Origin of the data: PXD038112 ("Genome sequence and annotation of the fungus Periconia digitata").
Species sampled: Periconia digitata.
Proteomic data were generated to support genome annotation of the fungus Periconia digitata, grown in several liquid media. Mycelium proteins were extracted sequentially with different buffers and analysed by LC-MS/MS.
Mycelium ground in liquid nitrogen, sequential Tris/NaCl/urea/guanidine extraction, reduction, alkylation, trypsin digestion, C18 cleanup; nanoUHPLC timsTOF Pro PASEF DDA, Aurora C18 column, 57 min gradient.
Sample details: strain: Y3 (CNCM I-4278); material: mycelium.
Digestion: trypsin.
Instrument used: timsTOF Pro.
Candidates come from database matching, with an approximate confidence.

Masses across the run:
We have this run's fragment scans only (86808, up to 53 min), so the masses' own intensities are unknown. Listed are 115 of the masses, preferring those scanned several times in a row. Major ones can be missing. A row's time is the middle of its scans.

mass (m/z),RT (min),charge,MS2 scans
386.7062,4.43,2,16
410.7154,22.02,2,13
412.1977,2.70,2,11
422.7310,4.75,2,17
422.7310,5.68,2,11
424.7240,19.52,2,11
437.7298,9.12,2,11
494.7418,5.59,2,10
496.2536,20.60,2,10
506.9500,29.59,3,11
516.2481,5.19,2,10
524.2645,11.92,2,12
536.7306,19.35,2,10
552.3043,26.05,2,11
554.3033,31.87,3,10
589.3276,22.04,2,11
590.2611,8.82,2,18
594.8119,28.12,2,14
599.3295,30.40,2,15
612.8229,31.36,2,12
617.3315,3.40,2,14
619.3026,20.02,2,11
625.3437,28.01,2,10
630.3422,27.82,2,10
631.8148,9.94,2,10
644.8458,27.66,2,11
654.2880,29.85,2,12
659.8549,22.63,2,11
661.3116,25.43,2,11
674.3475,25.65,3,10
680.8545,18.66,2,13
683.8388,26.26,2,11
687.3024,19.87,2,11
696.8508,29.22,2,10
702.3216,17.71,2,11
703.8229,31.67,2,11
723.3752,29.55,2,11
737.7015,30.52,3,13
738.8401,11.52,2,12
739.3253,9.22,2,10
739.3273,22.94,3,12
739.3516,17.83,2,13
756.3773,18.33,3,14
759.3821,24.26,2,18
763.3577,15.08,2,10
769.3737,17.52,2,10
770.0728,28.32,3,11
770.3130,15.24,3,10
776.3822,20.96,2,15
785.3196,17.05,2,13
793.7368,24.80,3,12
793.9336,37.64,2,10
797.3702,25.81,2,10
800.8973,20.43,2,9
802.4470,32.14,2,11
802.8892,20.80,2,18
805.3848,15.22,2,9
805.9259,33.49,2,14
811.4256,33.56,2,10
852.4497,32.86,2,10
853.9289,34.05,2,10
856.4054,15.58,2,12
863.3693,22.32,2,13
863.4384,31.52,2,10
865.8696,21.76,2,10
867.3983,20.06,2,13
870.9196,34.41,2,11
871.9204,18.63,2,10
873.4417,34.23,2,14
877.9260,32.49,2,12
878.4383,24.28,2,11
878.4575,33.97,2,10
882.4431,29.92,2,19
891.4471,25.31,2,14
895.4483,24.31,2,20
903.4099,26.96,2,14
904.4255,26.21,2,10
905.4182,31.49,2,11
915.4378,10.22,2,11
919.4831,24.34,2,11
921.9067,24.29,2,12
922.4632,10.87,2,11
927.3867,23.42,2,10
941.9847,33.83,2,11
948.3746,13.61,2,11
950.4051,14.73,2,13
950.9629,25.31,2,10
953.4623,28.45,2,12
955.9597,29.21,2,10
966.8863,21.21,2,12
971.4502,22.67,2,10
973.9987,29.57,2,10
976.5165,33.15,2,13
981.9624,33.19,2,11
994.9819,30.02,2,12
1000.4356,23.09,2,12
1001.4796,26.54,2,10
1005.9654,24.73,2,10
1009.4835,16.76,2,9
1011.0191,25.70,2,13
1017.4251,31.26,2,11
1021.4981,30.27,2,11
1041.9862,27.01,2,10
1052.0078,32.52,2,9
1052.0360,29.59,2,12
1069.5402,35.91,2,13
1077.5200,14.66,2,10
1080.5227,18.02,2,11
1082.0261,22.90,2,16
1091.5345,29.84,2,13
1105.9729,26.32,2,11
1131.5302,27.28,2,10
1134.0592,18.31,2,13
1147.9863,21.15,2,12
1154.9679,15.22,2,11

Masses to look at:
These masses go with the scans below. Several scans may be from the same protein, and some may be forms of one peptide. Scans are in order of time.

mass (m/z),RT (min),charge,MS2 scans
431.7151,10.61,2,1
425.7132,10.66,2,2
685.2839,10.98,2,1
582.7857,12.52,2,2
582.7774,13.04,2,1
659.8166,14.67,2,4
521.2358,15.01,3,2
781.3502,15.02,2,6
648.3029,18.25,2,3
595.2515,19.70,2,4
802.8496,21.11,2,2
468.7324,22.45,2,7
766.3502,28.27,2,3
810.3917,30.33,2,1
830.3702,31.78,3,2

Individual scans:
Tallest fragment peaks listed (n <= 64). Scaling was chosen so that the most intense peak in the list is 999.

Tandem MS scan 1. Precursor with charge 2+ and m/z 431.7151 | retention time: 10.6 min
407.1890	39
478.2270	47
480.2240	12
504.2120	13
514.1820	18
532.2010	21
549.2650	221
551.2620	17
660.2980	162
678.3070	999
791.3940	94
Top hit: AIEAAMEK
Match confidence: secure, 99%
Next best: none in contention
Protein: Glutamine synthetase (PDIGIT_LOCUS3313, A0A9W4XJ08)
Identified fragments: y3 = 407.19, y4 = 478.23, y5 = 549.27, y6 = 678.31, y7 = 791.39, y6-H2O = 660.30

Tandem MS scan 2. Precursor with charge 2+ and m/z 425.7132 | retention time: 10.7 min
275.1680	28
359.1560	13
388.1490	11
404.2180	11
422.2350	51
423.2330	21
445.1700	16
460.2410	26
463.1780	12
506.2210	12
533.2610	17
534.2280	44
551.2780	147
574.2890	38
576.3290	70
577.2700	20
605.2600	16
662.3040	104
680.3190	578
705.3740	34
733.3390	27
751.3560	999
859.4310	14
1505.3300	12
Top hit: VAEEFGAK
Match confidence: secure, 99%
Next best: none in contention
Protein: Glutamine synthetase (PDIGIT_LOCUS3313, A0A9W4XJ08)
Identified fragments: y3 = 275.17, y4 = 422.24, y5 = 551.28, y6 = 680.32, y7 = 751.36, y6-H2O = 662.30, y7-H2O = 733.34, internal EEFG = 463.18

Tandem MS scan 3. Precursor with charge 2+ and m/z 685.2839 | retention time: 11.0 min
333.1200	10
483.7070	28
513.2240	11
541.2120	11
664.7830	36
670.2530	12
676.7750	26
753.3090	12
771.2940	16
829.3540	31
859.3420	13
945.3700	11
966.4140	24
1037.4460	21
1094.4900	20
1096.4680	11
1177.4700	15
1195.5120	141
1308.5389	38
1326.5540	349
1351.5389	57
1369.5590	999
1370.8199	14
Top hit: [Carbamyl]-MTGAHETSSYDK
Match confidence: probable, 85%
Next best: something else, outside chance, 15%
Protein: Glutamine synthetase (PDIGIT_LOCUS3313, A0A9W4XJ08)
Identified fragments: y7 = 829.35, y8 = 966.41, y8^2 = 483.71, y9 = 1037.45, y10 = 1094.49, y11 = 1195.51, b3 = 333.12, b5 = 541.21, b6 = 670.25, b7 = 771.29, b9 = 945.37, b7-H2O = 753.31, precursor-NH3^2 = 676.78, precursor = 1369.56

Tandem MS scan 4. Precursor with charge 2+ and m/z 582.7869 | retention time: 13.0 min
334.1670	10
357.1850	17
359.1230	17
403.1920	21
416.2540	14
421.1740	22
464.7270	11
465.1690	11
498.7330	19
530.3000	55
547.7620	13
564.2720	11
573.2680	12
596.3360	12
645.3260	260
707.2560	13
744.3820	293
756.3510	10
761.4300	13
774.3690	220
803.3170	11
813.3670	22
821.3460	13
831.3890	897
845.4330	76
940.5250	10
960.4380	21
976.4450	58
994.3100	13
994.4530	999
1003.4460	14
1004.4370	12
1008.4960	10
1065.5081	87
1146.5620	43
Top hit: AVYGEDNQLR
Match confidence: secure, 99%
Next best: none in contention
Protein: Glutamine synthetase (PDIGIT_LOCUS3313, A0A9W4XJ08)
Identified fragments: y3 = 416.25, y4 = 530.30, y5 = 645.33, y6 = 774.37, y7 = 831.39, y8 = 994.45, y6-H2O = 756.35, y8-H2O = 976.45

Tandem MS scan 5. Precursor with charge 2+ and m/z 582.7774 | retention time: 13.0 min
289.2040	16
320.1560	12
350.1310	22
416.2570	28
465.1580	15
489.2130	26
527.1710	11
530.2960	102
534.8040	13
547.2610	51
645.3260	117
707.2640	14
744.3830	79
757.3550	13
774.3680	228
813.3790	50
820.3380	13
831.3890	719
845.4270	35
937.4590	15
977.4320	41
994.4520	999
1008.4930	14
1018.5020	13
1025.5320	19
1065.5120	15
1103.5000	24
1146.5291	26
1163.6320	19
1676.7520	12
Same precursor as scan 4 and at about the same time. Shared peaks include that scan's y3, y4, y5, y6, y7 and y8.
Top hit: AVYGEDNQLR
Match confidence: secure, 99%
Next best: none in contention
Protein: Glutamine synthetase (PDIGIT_LOCUS3313, A0A9W4XJ08)
Identified fragments: y3 = 416.26, y4 = 530.30, y5 = 645.33, y6 = 774.37, y7 = 831.39, y8 = 994.45, y9^2 = 547.26, y7-H2O = 813.38, y8-NH3 = 977.43, y8-NH3^2 = 489.21, internal VYG = 320.16, internal YGE = 350.13, internal YGED = 465.16

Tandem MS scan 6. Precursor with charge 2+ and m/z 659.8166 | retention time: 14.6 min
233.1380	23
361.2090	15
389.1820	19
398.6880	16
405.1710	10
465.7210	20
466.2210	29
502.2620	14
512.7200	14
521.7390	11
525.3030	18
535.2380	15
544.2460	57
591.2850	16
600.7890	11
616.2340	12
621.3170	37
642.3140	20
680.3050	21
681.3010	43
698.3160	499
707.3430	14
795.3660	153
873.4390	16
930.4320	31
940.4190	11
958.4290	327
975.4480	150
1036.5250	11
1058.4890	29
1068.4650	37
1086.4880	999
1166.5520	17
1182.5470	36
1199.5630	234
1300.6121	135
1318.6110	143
Top hit: RPASNGDPYQIT
Match confidence: probable, 90%
Next best: none in contention
Protein: Glutamine synthetase (PDIGIT_LOCUS3313, A0A9W4XJ08)
Identified fragments: y3 = 361.21, y5 = 621.32, b7 = 698.32, b8 = 795.37, b9 = 958.43, b10 = 1086.49, b11 = 1199.56, b7-H2O = 680.31, b8-H2O^2 = 389.18, b9-H2O = 940.42, b10-NH3^2 = 535.24, b11-NH3 = 1182.55, b11-H2O^2 = 591.29, a9 = 930.43, a10 = 1058.49, internal PYQI = 502.26

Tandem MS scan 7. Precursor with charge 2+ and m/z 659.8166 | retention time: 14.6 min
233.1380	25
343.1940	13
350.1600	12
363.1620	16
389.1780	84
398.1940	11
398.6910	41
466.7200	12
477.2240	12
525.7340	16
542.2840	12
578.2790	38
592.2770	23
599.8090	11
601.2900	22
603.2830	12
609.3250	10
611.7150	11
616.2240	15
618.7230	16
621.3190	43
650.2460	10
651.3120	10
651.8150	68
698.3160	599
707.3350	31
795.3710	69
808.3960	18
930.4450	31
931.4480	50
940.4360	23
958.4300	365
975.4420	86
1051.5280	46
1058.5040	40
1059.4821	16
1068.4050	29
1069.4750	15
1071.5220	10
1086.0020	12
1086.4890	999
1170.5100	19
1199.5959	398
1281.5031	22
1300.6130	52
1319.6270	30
Same precursor as scan 6 and at about the same time. Shared peaks include that scan's b7, b8, b9, b10 and y5.
Top hit: RPASNGDPYQIT
Match confidence: probable, 85%
Next best: something else, outside chance, 15%
Protein: Glutamine synthetase (PDIGIT_LOCUS3313, A0A9W4XJ08)
Identified fragments: y5 = 621.32, b7 = 698.32, b8 = 795.37, b9 = 958.43, b10 = 1086.49, y3-H2O = 343.19, b8-H2O^2 = 389.18, b10-NH3 = 1069.48, precursor-NH3^2 = 651.31

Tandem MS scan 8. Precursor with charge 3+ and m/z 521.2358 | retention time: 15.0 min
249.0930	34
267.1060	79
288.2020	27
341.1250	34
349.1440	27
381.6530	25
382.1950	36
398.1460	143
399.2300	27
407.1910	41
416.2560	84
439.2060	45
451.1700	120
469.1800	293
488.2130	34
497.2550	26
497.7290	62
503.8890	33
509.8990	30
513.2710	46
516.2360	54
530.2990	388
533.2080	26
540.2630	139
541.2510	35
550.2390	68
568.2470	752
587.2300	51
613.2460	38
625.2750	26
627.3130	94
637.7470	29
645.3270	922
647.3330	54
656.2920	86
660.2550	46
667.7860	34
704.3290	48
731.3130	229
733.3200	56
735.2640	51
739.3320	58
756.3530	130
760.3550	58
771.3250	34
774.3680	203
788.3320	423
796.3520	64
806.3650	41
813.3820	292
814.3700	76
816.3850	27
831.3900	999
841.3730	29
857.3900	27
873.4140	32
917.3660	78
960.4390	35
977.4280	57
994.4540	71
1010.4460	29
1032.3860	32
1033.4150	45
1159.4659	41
Relative to scan 4, the neutral mass is about 397.13 Da heavier. Shared peaks include scan 4's y3, y4, y5, y6, y7 and y8.
Top hit: EHMAVYGEDNQLR
Match confidence: secure, 99%
Next best: none in contention
Protein: Glutamine synthetase (PDIGIT_LOCUS3313, A0A9W4XJ08)
Identified fragments: y2 = 288.20, y3 = 416.26, y4 = 530.30, y5 = 645.33, y6 = 774.37, y7 = 831.39, y8 = 994.45, y8^2 = 497.73, b2 = 267.11, b3 = 398.15, b4 = 469.18, b5 = 568.25, b6 = 731.31, b7 = 788.33, b8 = 917.37, b9 = 1032.39, b11^2 = 637.75, y3-NH3 = 399.23, y4-NH3 = 513.27, y5-H2O = 627.31, y6-H2O = 756.35, y7-H2O = 813.38, y7-NH3 = 814.37, y7-H2O^2 = 407.19, y8-NH3 = 977.43, b2-H2O = 249.09, b4-H2O = 451.17, b5-H2O = 550.24, internal HMAV = 439.21

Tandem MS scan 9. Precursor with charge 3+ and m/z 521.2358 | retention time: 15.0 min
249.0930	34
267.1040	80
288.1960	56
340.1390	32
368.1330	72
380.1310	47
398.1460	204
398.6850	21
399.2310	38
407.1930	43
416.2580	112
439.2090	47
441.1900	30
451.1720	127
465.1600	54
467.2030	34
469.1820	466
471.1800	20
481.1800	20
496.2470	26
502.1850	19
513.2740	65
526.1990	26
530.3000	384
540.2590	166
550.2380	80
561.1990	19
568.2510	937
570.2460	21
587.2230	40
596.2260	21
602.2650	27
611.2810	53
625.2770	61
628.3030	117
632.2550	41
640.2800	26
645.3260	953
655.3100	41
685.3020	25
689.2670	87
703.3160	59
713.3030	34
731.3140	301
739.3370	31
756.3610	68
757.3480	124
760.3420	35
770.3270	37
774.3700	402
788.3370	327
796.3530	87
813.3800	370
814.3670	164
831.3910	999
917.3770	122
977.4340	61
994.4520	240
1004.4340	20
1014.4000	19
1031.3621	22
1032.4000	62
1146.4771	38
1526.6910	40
The same precursor as scan 8 and at about the same time. The peaks in common include scan 8's b8, b9, y3, y4, y5, y6, y7 and y8.
Top hit: EHMAVYGEDNQLR
Match confidence: secure, 99%
Next best: none in contention
Protein: Glutamine synthetase (PDIGIT_LOCUS3313, A0A9W4XJ08)
Identified fragments: y3 = 416.26, y4 = 530.30, y5 = 645.33, y6 = 774.37, y7 = 831.39, y8 = 994.45, b2 = 267.10, b3 = 398.15, b4 = 469.18, b5 = 568.25, b6 = 731.31, b7 = 788.34, b8 = 917.38, b9 = 1032.40, y3-NH3 = 399.23, y4-NH3 = 513.27, y5-NH3 = 628.30, y6-H2O = 756.36, y6-NH3 = 757.35, y7-H2O = 813.38, y7-NH3 = 814.37, y7-H2O^2 = 407.19, y8-NH3 = 977.43, b2-H2O = 249.09, b3-H2O = 380.13, b4-H2O = 451.17, b5-H2O = 550.24, b6-H2O = 713.30, b7-H2O = 770.33, b9-H2O = 1014.40, a4 = 441.19, a5 = 540.26, a6 = 703.32, a7 = 760.34, internal HMA = 340.14, internal HMAV = 439.21, internal YGED = 465.16

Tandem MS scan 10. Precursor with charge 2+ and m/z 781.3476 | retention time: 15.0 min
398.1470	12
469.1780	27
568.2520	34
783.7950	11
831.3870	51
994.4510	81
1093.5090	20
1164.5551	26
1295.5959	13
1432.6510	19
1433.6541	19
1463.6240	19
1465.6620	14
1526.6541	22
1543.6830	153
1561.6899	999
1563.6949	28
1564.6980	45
The same neutral mass as scan 8, at another charge and at about the same time. Recurring here: scan 8's b3, b4, b5, y7 and y8.
Top hit: EHMAVYGEDNQLR
Match confidence: secure, 99%
Next best: none in contention
Protein: Glutamine synthetase (PDIGIT_LOCUS3313, A0A9W4XJ08)
Identified fragments: y7 = 831.39, y8 = 994.45, y9 = 1093.51, y10 = 1164.56, y11 = 1295.60, y12 = 1432.65, b3 = 398.15, b4 = 469.18, b5 = 568.25, precursor = 1561.69, y12+i = 1433.65

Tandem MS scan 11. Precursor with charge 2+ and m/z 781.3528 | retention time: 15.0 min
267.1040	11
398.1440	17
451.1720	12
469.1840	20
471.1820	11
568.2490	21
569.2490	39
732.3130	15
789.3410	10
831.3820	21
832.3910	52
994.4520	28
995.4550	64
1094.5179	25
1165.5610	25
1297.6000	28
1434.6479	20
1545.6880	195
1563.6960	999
Same neutral mass as scan 8, in a different charge state and at about the same time. Shared peaks include that scan's b2, b3, b4, b5, y7 and y8.
Top hit: EHMAVYGEDNQLR
Match confidence: probable, 90%
Next best: none in contention
Protein: Glutamine synthetase (PDIGIT_LOCUS3313, A0A9W4XJ08)
Identified fragments: y7 = 831.38, y8 = 994.45, b2 = 267.10, b3 = 398.14, b4 = 469.18, b5 = 568.25, b4-H2O = 451.17

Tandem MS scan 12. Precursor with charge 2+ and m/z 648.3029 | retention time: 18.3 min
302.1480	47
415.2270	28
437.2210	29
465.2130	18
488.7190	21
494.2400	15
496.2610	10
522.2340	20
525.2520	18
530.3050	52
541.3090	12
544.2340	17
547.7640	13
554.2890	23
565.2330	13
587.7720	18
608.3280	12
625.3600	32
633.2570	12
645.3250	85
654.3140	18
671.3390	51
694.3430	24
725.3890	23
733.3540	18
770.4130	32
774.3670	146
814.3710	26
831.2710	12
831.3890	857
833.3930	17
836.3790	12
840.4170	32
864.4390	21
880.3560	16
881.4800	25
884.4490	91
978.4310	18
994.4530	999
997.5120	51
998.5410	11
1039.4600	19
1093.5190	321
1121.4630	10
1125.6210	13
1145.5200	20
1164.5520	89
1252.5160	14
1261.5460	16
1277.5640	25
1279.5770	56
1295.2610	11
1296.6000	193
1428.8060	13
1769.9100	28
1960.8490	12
Against scan 4, the neutral mass is about 131.03 Da heavier. Shared peaks include that scan's y4, y5, y6, y7 and y8.
Top hit: MAVYGEDNQLR
Match confidence: secure, 99%
Next best: none in contention
Protein: Glutamine synthetase (PDIGIT_LOCUS3313, A0A9W4XJ08)
Identified fragments: y4 = 530.31, y5 = 645.33, y6 = 774.37, y7 = 831.39, y8 = 994.45, y9 = 1093.52, y10 = 1164.55, b3 = 302.15, b4 = 465.21, b5 = 522.23, y7-NH3 = 814.37, y8-H2O^2 = 488.72, b6-H2O = 633.26, a4 = 437.22, a5 = 494.24

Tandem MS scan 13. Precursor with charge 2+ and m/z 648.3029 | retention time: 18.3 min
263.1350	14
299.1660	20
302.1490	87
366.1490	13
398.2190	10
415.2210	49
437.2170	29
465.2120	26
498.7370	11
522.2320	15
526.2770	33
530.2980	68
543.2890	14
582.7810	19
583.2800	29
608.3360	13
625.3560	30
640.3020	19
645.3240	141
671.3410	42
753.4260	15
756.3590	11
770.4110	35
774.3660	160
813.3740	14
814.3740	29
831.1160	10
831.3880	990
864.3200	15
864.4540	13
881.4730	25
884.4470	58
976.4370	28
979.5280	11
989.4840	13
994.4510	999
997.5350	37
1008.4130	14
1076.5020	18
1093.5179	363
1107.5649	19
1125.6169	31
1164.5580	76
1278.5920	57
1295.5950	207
The same precursor as scan 12 and at about the same time. Shared peaks include scan 12's b5, y4, y5, y6, y7, y8, y9 and y10.
Top hit: MAVYGEDNQLR
Match confidence: secure, 99%
Next best: none in contention
Protein: Glutamine synthetase (PDIGIT_LOCUS3313, A0A9W4XJ08)
Identified fragments: y4 = 530.30, y5 = 645.32, y6 = 774.37, y7 = 831.39, y8 = 994.45, y9 = 1093.52, y10 = 1164.56, y10^2 = 582.78, b3 = 302.15, b4 = 465.21, b5 = 522.23, y6-H2O = 756.36, y7-H2O = 813.37, y8-H2O = 976.44, y9-NH3 = 1076.50, a4 = 437.22, precursor = 1295.60, internal VY = 263.14

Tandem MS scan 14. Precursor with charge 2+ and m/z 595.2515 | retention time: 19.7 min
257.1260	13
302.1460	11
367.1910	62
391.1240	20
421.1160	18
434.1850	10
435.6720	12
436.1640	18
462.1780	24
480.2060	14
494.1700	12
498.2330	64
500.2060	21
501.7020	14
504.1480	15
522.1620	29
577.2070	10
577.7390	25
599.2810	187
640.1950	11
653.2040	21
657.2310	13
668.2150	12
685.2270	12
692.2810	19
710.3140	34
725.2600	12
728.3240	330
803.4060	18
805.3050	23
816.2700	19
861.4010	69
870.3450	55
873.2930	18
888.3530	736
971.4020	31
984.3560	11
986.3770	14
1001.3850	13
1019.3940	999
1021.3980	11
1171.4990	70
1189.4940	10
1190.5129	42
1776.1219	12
Top hit: GIMC[Carbamidomethyl]ETMYGK
Match confidence: secure, 99%
Next best: none in contention
Protein: Glutamine synthetase (PDIGIT_LOCUS3313, A0A9W4XJ08)
Identified fragments: y3 = 367.19, y4 = 498.23, y5 = 599.28, y6 = 728.32, y7 = 888.35, y8 = 1019.39, b3 = 302.15, b4 = 462.18, b6 = 692.28, b8 = 986.38, y6-H2O = 710.31, y7-H2O = 870.35, y7-H2O^2 = 435.67, y7-NH3^2 = 436.16, y8-H2O = 1001.39, b7-H2O = 805.31, a4 = 434.19, precursor = 1189.49, internal C[Carbamidomethyl]ET = 391.12, internal MC[Carbamidomethyl]E = 421.12, internal MC[Carbamidomethyl]ET = 522.16

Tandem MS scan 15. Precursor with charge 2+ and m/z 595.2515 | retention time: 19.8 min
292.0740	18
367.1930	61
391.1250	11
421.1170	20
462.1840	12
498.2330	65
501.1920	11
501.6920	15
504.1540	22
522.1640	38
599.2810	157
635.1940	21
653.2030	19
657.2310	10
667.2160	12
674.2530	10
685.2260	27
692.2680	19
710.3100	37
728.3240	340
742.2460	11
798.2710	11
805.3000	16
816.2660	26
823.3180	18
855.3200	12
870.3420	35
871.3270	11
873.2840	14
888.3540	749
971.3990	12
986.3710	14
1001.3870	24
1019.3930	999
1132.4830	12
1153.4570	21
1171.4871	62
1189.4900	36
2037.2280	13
Same precursor as scan 14 and at about the same time. Recurring here: scan 14's b6, b8, y3, y4, y5, y6, y7 and y8.
Top hit: GIMC[Carbamidomethyl]ETMYGK
Match confidence: secure, 99%
Next best: none in contention
Protein: Glutamine synthetase (PDIGIT_LOCUS3313, A0A9W4XJ08)
Identified fragments: y3 = 367.19, y4 = 498.23, y5 = 599.28, y6 = 728.32, y7 = 888.35, y8 = 1019.39, y9 = 1132.48, b4 = 462.18, b6 = 692.27, b7 = 823.32, b8 = 986.37, y6-H2O = 710.31, y7-H2O = 870.34, y7-NH3 = 871.33, y8-H2O = 1001.39, y8-H2O^2 = 501.19, y8-NH3^2 = 501.69, b6-H2O = 674.25, b7-H2O = 805.30, precursor = 1189.49, internal MC[Carbamidomethyl] = 292.07, internal C[Carbamidomethyl]ET = 391.13, internal MC[Carbamidomethyl]E = 421.12, internal MC[Carbamidomethyl]ET = 522.16

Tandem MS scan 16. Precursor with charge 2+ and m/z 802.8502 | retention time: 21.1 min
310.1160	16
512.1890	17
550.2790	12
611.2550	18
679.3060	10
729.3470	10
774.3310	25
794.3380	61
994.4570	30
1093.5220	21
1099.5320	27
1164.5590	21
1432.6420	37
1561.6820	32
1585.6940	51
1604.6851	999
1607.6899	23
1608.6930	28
Compared with scan 11, this peptide measures about 42.99 Da heavier. Recurring here: that scan's y8. Shifted by that mass: that scan's b4 to 512.19, b5 to 611.26.
Top hit: [Carbamyl]-EHMAVYGEDNQLR
Match confidence: favoured, 80%
Next best: something else, outside chance, 20%
Protein: Glutamine synthetase (PDIGIT_LOCUS3313, A0A9W4XJ08), if the peptide is right
Identified fragments: y8 = 994.46, y9 = 1093.52, y10 = 1164.56, y12 = 1432.64, b2 = 310.12, b4 = 512.19, b5 = 611.26, b6 = 774.33, precursor-NH3^2 = 794.34

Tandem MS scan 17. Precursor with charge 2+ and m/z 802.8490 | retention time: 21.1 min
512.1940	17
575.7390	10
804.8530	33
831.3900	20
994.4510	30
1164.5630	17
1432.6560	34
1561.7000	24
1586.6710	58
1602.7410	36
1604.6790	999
Top hit: [Carbamyl]-EHMAVYGEDNQLR
Match confidence: outside chance, 35%
Next best: something else, favoured, 65%
Protein: Glutamine synthetase (PDIGIT_LOCUS3313, A0A9W4XJ08), if the peptide is right
Identified fragments: y7 = 831.39, y8 = 994.45, y10 = 1164.56, y12 = 1432.66, b4 = 512.19

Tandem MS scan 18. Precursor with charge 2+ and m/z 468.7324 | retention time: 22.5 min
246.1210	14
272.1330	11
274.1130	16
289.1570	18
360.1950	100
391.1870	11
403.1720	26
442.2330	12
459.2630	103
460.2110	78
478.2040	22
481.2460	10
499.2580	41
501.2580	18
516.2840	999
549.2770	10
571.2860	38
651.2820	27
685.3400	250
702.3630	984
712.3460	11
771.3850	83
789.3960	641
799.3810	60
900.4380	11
Top hit: FSWGVANR
Match confidence: secure, 99%
Next best: none in contention
Protein: Glutamine synthetase (PDIGIT_LOCUS3313, A0A9W4XJ08)
Identified fragments: y2 = 289.16, y3 = 360.20, y4 = 459.26, y5 = 516.28, y6 = 702.36, y7 = 789.40, b4 = 478.20, y2-NH3 = 272.13, y4-NH3 = 442.23, y5-NH3 = 499.26, y6-NH3 = 685.34, y7-H2O = 771.39, b3-H2O = 403.17

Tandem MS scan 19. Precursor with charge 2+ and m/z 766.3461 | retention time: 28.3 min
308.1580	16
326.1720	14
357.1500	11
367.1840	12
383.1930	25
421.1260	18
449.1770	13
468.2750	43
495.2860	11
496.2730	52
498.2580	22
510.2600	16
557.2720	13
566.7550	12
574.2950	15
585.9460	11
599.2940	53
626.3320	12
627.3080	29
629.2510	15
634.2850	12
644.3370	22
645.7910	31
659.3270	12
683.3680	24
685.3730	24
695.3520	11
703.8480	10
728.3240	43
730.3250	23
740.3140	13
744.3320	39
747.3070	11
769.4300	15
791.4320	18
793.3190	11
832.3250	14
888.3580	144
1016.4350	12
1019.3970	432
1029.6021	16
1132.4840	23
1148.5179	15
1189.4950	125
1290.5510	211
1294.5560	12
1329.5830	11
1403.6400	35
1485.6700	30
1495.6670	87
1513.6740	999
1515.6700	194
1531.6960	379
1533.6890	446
Against scan 14, the neutral mass is about 342.19 Da heavier. The peaks in common include that scan's y5, y6, y7 and y8. Shifted by that mass: scan 14's b3 to 644.34 (b6 here).
Top hit: QITGIMC[Carbamidomethyl]ETMYGK
Match confidence: secure, 99%
Next best: none in contention
Protein: Glutamine synthetase (PDIGIT_LOCUS3313, A0A9W4XJ08)
Identified fragments: y5 = 599.29, y6 = 728.32, y7 = 888.36, y8 = 1019.40, y9 = 1132.48, y9^2 = 566.76, y10 = 1189.50, y11 = 1290.55, y11^2 = 645.79, y12 = 1403.64, b6 = 644.34, b3-NH3 = 326.17, b4-NH3 = 383.19, b5-H2O = 495.29, b5-NH3 = 496.27, b6-H2O = 626.33, b6-NH3 = 627.31, b9-H2O = 1016.44, precursor = 1531.70

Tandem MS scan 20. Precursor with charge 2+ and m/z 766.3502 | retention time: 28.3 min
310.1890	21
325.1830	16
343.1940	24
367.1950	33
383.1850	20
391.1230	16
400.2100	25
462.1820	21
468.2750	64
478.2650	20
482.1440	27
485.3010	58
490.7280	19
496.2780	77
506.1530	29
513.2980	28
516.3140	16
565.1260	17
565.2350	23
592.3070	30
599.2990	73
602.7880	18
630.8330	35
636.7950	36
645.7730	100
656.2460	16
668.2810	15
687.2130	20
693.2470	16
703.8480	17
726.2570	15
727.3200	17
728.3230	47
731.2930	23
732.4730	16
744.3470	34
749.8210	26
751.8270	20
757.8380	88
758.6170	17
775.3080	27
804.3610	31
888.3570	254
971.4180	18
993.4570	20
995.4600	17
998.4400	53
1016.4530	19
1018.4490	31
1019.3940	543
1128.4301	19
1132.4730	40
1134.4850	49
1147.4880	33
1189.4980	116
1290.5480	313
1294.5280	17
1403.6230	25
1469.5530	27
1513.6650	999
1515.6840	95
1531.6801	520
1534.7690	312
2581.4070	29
Same precursor as scan 19 and at about the same time. The peaks in common include that scan's y6, y7, y8, y9, y10, y11 and y12.
Top hit: QITGIMC[Carbamidomethyl]ETMYGK
Match confidence: secure, 99%
Next best: none in contention
Protein: Glutamine synthetase (PDIGIT_LOCUS3313, A0A9W4XJ08)
Identified fragments: y3 = 367.20, y6 = 728.32, y7 = 888.36, y8 = 1019.39, y9 = 1132.47, y10 = 1189.50, y11 = 1290.55, y11^2 = 645.77, y12 = 1403.62, b3 = 343.19, b4 = 400.21, b5 = 513.30, b7 = 804.36, b3-H2O = 325.18, b4-NH3 = 383.19, b5-NH3 = 496.28, b9-H2O = 1016.45, b10-H2O = 1147.49, a5 = 485.30, precursor-NH3^2 = 757.84, precursor = 1531.68, internal C[Carbamidomethyl]ET = 391.12, internal GIMC[Carbamidomethyl] = 462.18

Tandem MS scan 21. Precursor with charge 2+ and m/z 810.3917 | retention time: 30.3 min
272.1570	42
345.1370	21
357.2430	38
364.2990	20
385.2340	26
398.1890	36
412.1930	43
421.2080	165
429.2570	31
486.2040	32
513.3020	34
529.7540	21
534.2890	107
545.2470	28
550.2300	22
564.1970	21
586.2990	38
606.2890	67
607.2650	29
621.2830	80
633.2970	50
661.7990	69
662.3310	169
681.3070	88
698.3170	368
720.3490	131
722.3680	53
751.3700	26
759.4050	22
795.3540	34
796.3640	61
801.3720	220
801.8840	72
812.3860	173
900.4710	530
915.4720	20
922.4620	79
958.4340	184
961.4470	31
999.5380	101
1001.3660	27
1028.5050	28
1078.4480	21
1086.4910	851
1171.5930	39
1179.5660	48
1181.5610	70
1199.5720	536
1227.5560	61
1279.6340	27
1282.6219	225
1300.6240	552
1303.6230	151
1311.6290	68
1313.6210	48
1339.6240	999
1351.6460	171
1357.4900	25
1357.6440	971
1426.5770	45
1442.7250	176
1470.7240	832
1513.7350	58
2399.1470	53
Relative to scan 6, the neutral mass is about 301.15 Da heavier. Shared peaks include scan 6's b7, b9, b10 and b11. Shifted by that mass: scan 6's y5 to 922.46 (y8 here).
Top hit: RPASNGDPYQITGIM
Match confidence: secure, 99%
Next best: none in contention
Protein: Glutamine synthetase (PDIGIT_LOCUS3313, A0A9W4XJ08)
Identified fragments: y4 = 421.21, y5 = 534.29, y8 = 922.46, b7 = 698.32, b8^2 = 398.19, b9 = 958.43, b10 = 1086.49, b11 = 1199.57, b12 = 1300.62, b13 = 1357.64, b14 = 1470.72, b11-H2O = 1181.56, b12-H2O = 1282.62, b13-H2O = 1339.62, a14 = 1442.73, precursor-NH3^2 = 801.88, internal ITG = 272.16

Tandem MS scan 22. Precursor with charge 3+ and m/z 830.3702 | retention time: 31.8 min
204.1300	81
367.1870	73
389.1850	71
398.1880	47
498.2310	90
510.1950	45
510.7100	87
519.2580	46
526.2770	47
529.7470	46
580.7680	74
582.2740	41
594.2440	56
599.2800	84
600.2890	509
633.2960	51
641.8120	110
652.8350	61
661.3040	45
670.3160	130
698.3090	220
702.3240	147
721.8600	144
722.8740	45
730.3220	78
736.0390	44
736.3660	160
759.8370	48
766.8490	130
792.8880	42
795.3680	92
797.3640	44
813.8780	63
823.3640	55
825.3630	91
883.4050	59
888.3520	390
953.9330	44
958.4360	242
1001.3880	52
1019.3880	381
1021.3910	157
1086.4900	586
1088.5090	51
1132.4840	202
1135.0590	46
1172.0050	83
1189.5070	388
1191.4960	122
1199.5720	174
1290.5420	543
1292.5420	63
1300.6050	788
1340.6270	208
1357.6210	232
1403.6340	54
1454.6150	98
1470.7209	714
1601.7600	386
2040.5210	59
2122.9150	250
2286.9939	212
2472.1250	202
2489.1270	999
Relative to scan 21, the neutral mass is about 869.32 Da heavier. Shared peaks include scan 21's b7, b8^2, b9, b10, b11, b12, b13 and b14. Moved by the same mass: scan 21's y4 to 1290.54 (y11 here), y5 to 1403.63 (y12 here).
Top hit: RPASNGDPYQITGIMC[Carbamidomethyl]ETMYGK
Match confidence: secure, 99%
Next best: none in contention
Protein: Glutamine synthetase (PDIGIT_LOCUS3313, A0A9W4XJ08)
Identified fragments: y2 = 204.13, y4 = 498.23, y5 = 599.28, y7 = 888.35, y8 = 1019.39, y8^2 = 510.20, y9 = 1132.48, y10 = 1189.51, y11 = 1290.54, y12 = 1403.63, y12^2 = 702.32, b5 = 526.28, b7 = 698.31, b8 = 795.37, b8^2 = 398.19, b9 = 958.44, b10 = 1086.49, b11 = 1199.57, b11^2 = 600.29, b12 = 1300.61, b13 = 1357.62, b14 = 1470.72, b15 = 1601.76, b19 = 2122.92, b21^2 = 1172.01, y8-H2O = 1001.39, b8-H2O^2 = 389.19, b12-H2O^2 = 641.81, b13-NH3 = 1340.63, b13-H2O^2 = 670.32

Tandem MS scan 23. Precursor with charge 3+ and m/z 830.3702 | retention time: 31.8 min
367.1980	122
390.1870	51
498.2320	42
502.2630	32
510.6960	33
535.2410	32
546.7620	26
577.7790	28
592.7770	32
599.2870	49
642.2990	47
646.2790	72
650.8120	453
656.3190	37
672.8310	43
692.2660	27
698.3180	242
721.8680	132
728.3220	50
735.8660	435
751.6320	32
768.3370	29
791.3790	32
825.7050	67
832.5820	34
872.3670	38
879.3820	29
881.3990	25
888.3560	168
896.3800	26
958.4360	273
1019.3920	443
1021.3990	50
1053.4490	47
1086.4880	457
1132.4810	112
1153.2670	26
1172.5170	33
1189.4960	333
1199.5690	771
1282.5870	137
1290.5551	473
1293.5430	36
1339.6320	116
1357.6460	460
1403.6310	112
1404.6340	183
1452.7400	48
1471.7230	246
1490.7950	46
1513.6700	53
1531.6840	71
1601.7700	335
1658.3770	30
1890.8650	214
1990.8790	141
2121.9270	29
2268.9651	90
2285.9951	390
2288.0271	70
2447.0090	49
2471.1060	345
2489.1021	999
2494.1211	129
Same precursor as scan 22 and at about the same time. Recurring here: that scan's y4, y5, y7, y8, y9, y10, y11 and y12.
Top hit: RPASNGDPYQITGIMC[Carbamidomethyl]ETMYGK
Match confidence: secure, 99%
Next best: none in contention
Protein: Glutamine synthetase (PDIGIT_LOCUS3313, A0A9W4XJ08)
Identified fragments: y3 = 367.20, y4 = 498.23, y5 = 599.29, y6 = 728.32, y7 = 888.36, y8 = 1019.39, y9 = 1132.48, y10 = 1189.50, y11 = 1290.56, y12 = 1403.63, y13 = 1531.68, b7 = 698.32, b9 = 958.44, b10 = 1086.49, b11 = 1199.57, b12^2 = 650.81, b13 = 1357.65, b14^2 = 735.87, b15 = 1601.77, b16^2 = 881.40, b17 = 1890.87, b20 = 2286.00, y13-H2O = 1513.67, b10-NH3^2 = 535.24, b12-NH3^2 = 642.30, b13-H2O = 1339.63, b14-H2O = 1452.74, b19-NH3^2 = 1053.45, b20-NH3 = 2268.97, precursor = 2489.10, internal PYQI = 502.26, y12+i = 1404.63

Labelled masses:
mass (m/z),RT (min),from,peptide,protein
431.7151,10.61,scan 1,AIEAAMEK,Glutamine synthetase (A0A9W4XJ08)
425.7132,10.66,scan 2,VAEEFGAK,Glutamine synthetase (A0A9W4XJ08)
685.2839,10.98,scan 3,[Carbamyl]-MTGAHETSSYDK,Glutamine synthetase (A0A9W4XJ08)
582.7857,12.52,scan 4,AVYGEDNQLR,Glutamine synthetase (A0A9W4XJ08)
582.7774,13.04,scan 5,AVYGEDNQLR,Glutamine synthetase (A0A9W4XJ08)
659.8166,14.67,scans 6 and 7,RPASNGDPYQIT,Glutamine synthetase (A0A9W4XJ08)
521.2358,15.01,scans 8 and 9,EHMAVYGEDNQLR,Glutamine synthetase (A0A9W4XJ08)
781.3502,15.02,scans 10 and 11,EHMAVYGEDNQLR,Glutamine synthetase (A0A9W4XJ08)
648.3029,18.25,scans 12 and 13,MAVYGEDNQLR,Glutamine synthetase (A0A9W4XJ08)
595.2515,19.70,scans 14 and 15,GIMC[Carbamidomethyl]ETMYGK,Glutamine synthetase (A0A9W4XJ08)
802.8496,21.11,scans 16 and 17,[Carbamyl]-EHMAVYGEDNQLR (uncertain),"Glutamine synthetase (A0A9W4XJ08), if the peptide is right"
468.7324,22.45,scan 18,FSWGVANR,Glutamine synthetase (A0A9W4XJ08)
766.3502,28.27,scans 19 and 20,QITGIMC[Carbamidomethyl]ETMYGK,Glutamine synthetase (A0A9W4XJ08)
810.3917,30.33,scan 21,RPASNGDPYQITGIM,Glutamine synthetase (A0A9W4XJ08)
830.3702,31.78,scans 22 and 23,RPASNGDPYQITGIMC[Carbamidomethyl]ETMYGK,Glutamine synthetase (A0A9W4XJ08)

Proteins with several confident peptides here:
- Scans 1, 2, 3, 4, 5, 6, 7, 8, 9, 10, 11, 12, 13, 14, 15, 18, 19, 20, 21, 22 and 23: 12 peptides of Glutamine synthetase (PDIGIT_LOCUS3313, A0A9W4XJ08). These scans cover residues 226-233, 267-274, 281-313 and 335-356 of its 383 residues. Scans 16 and 17 may belong here too.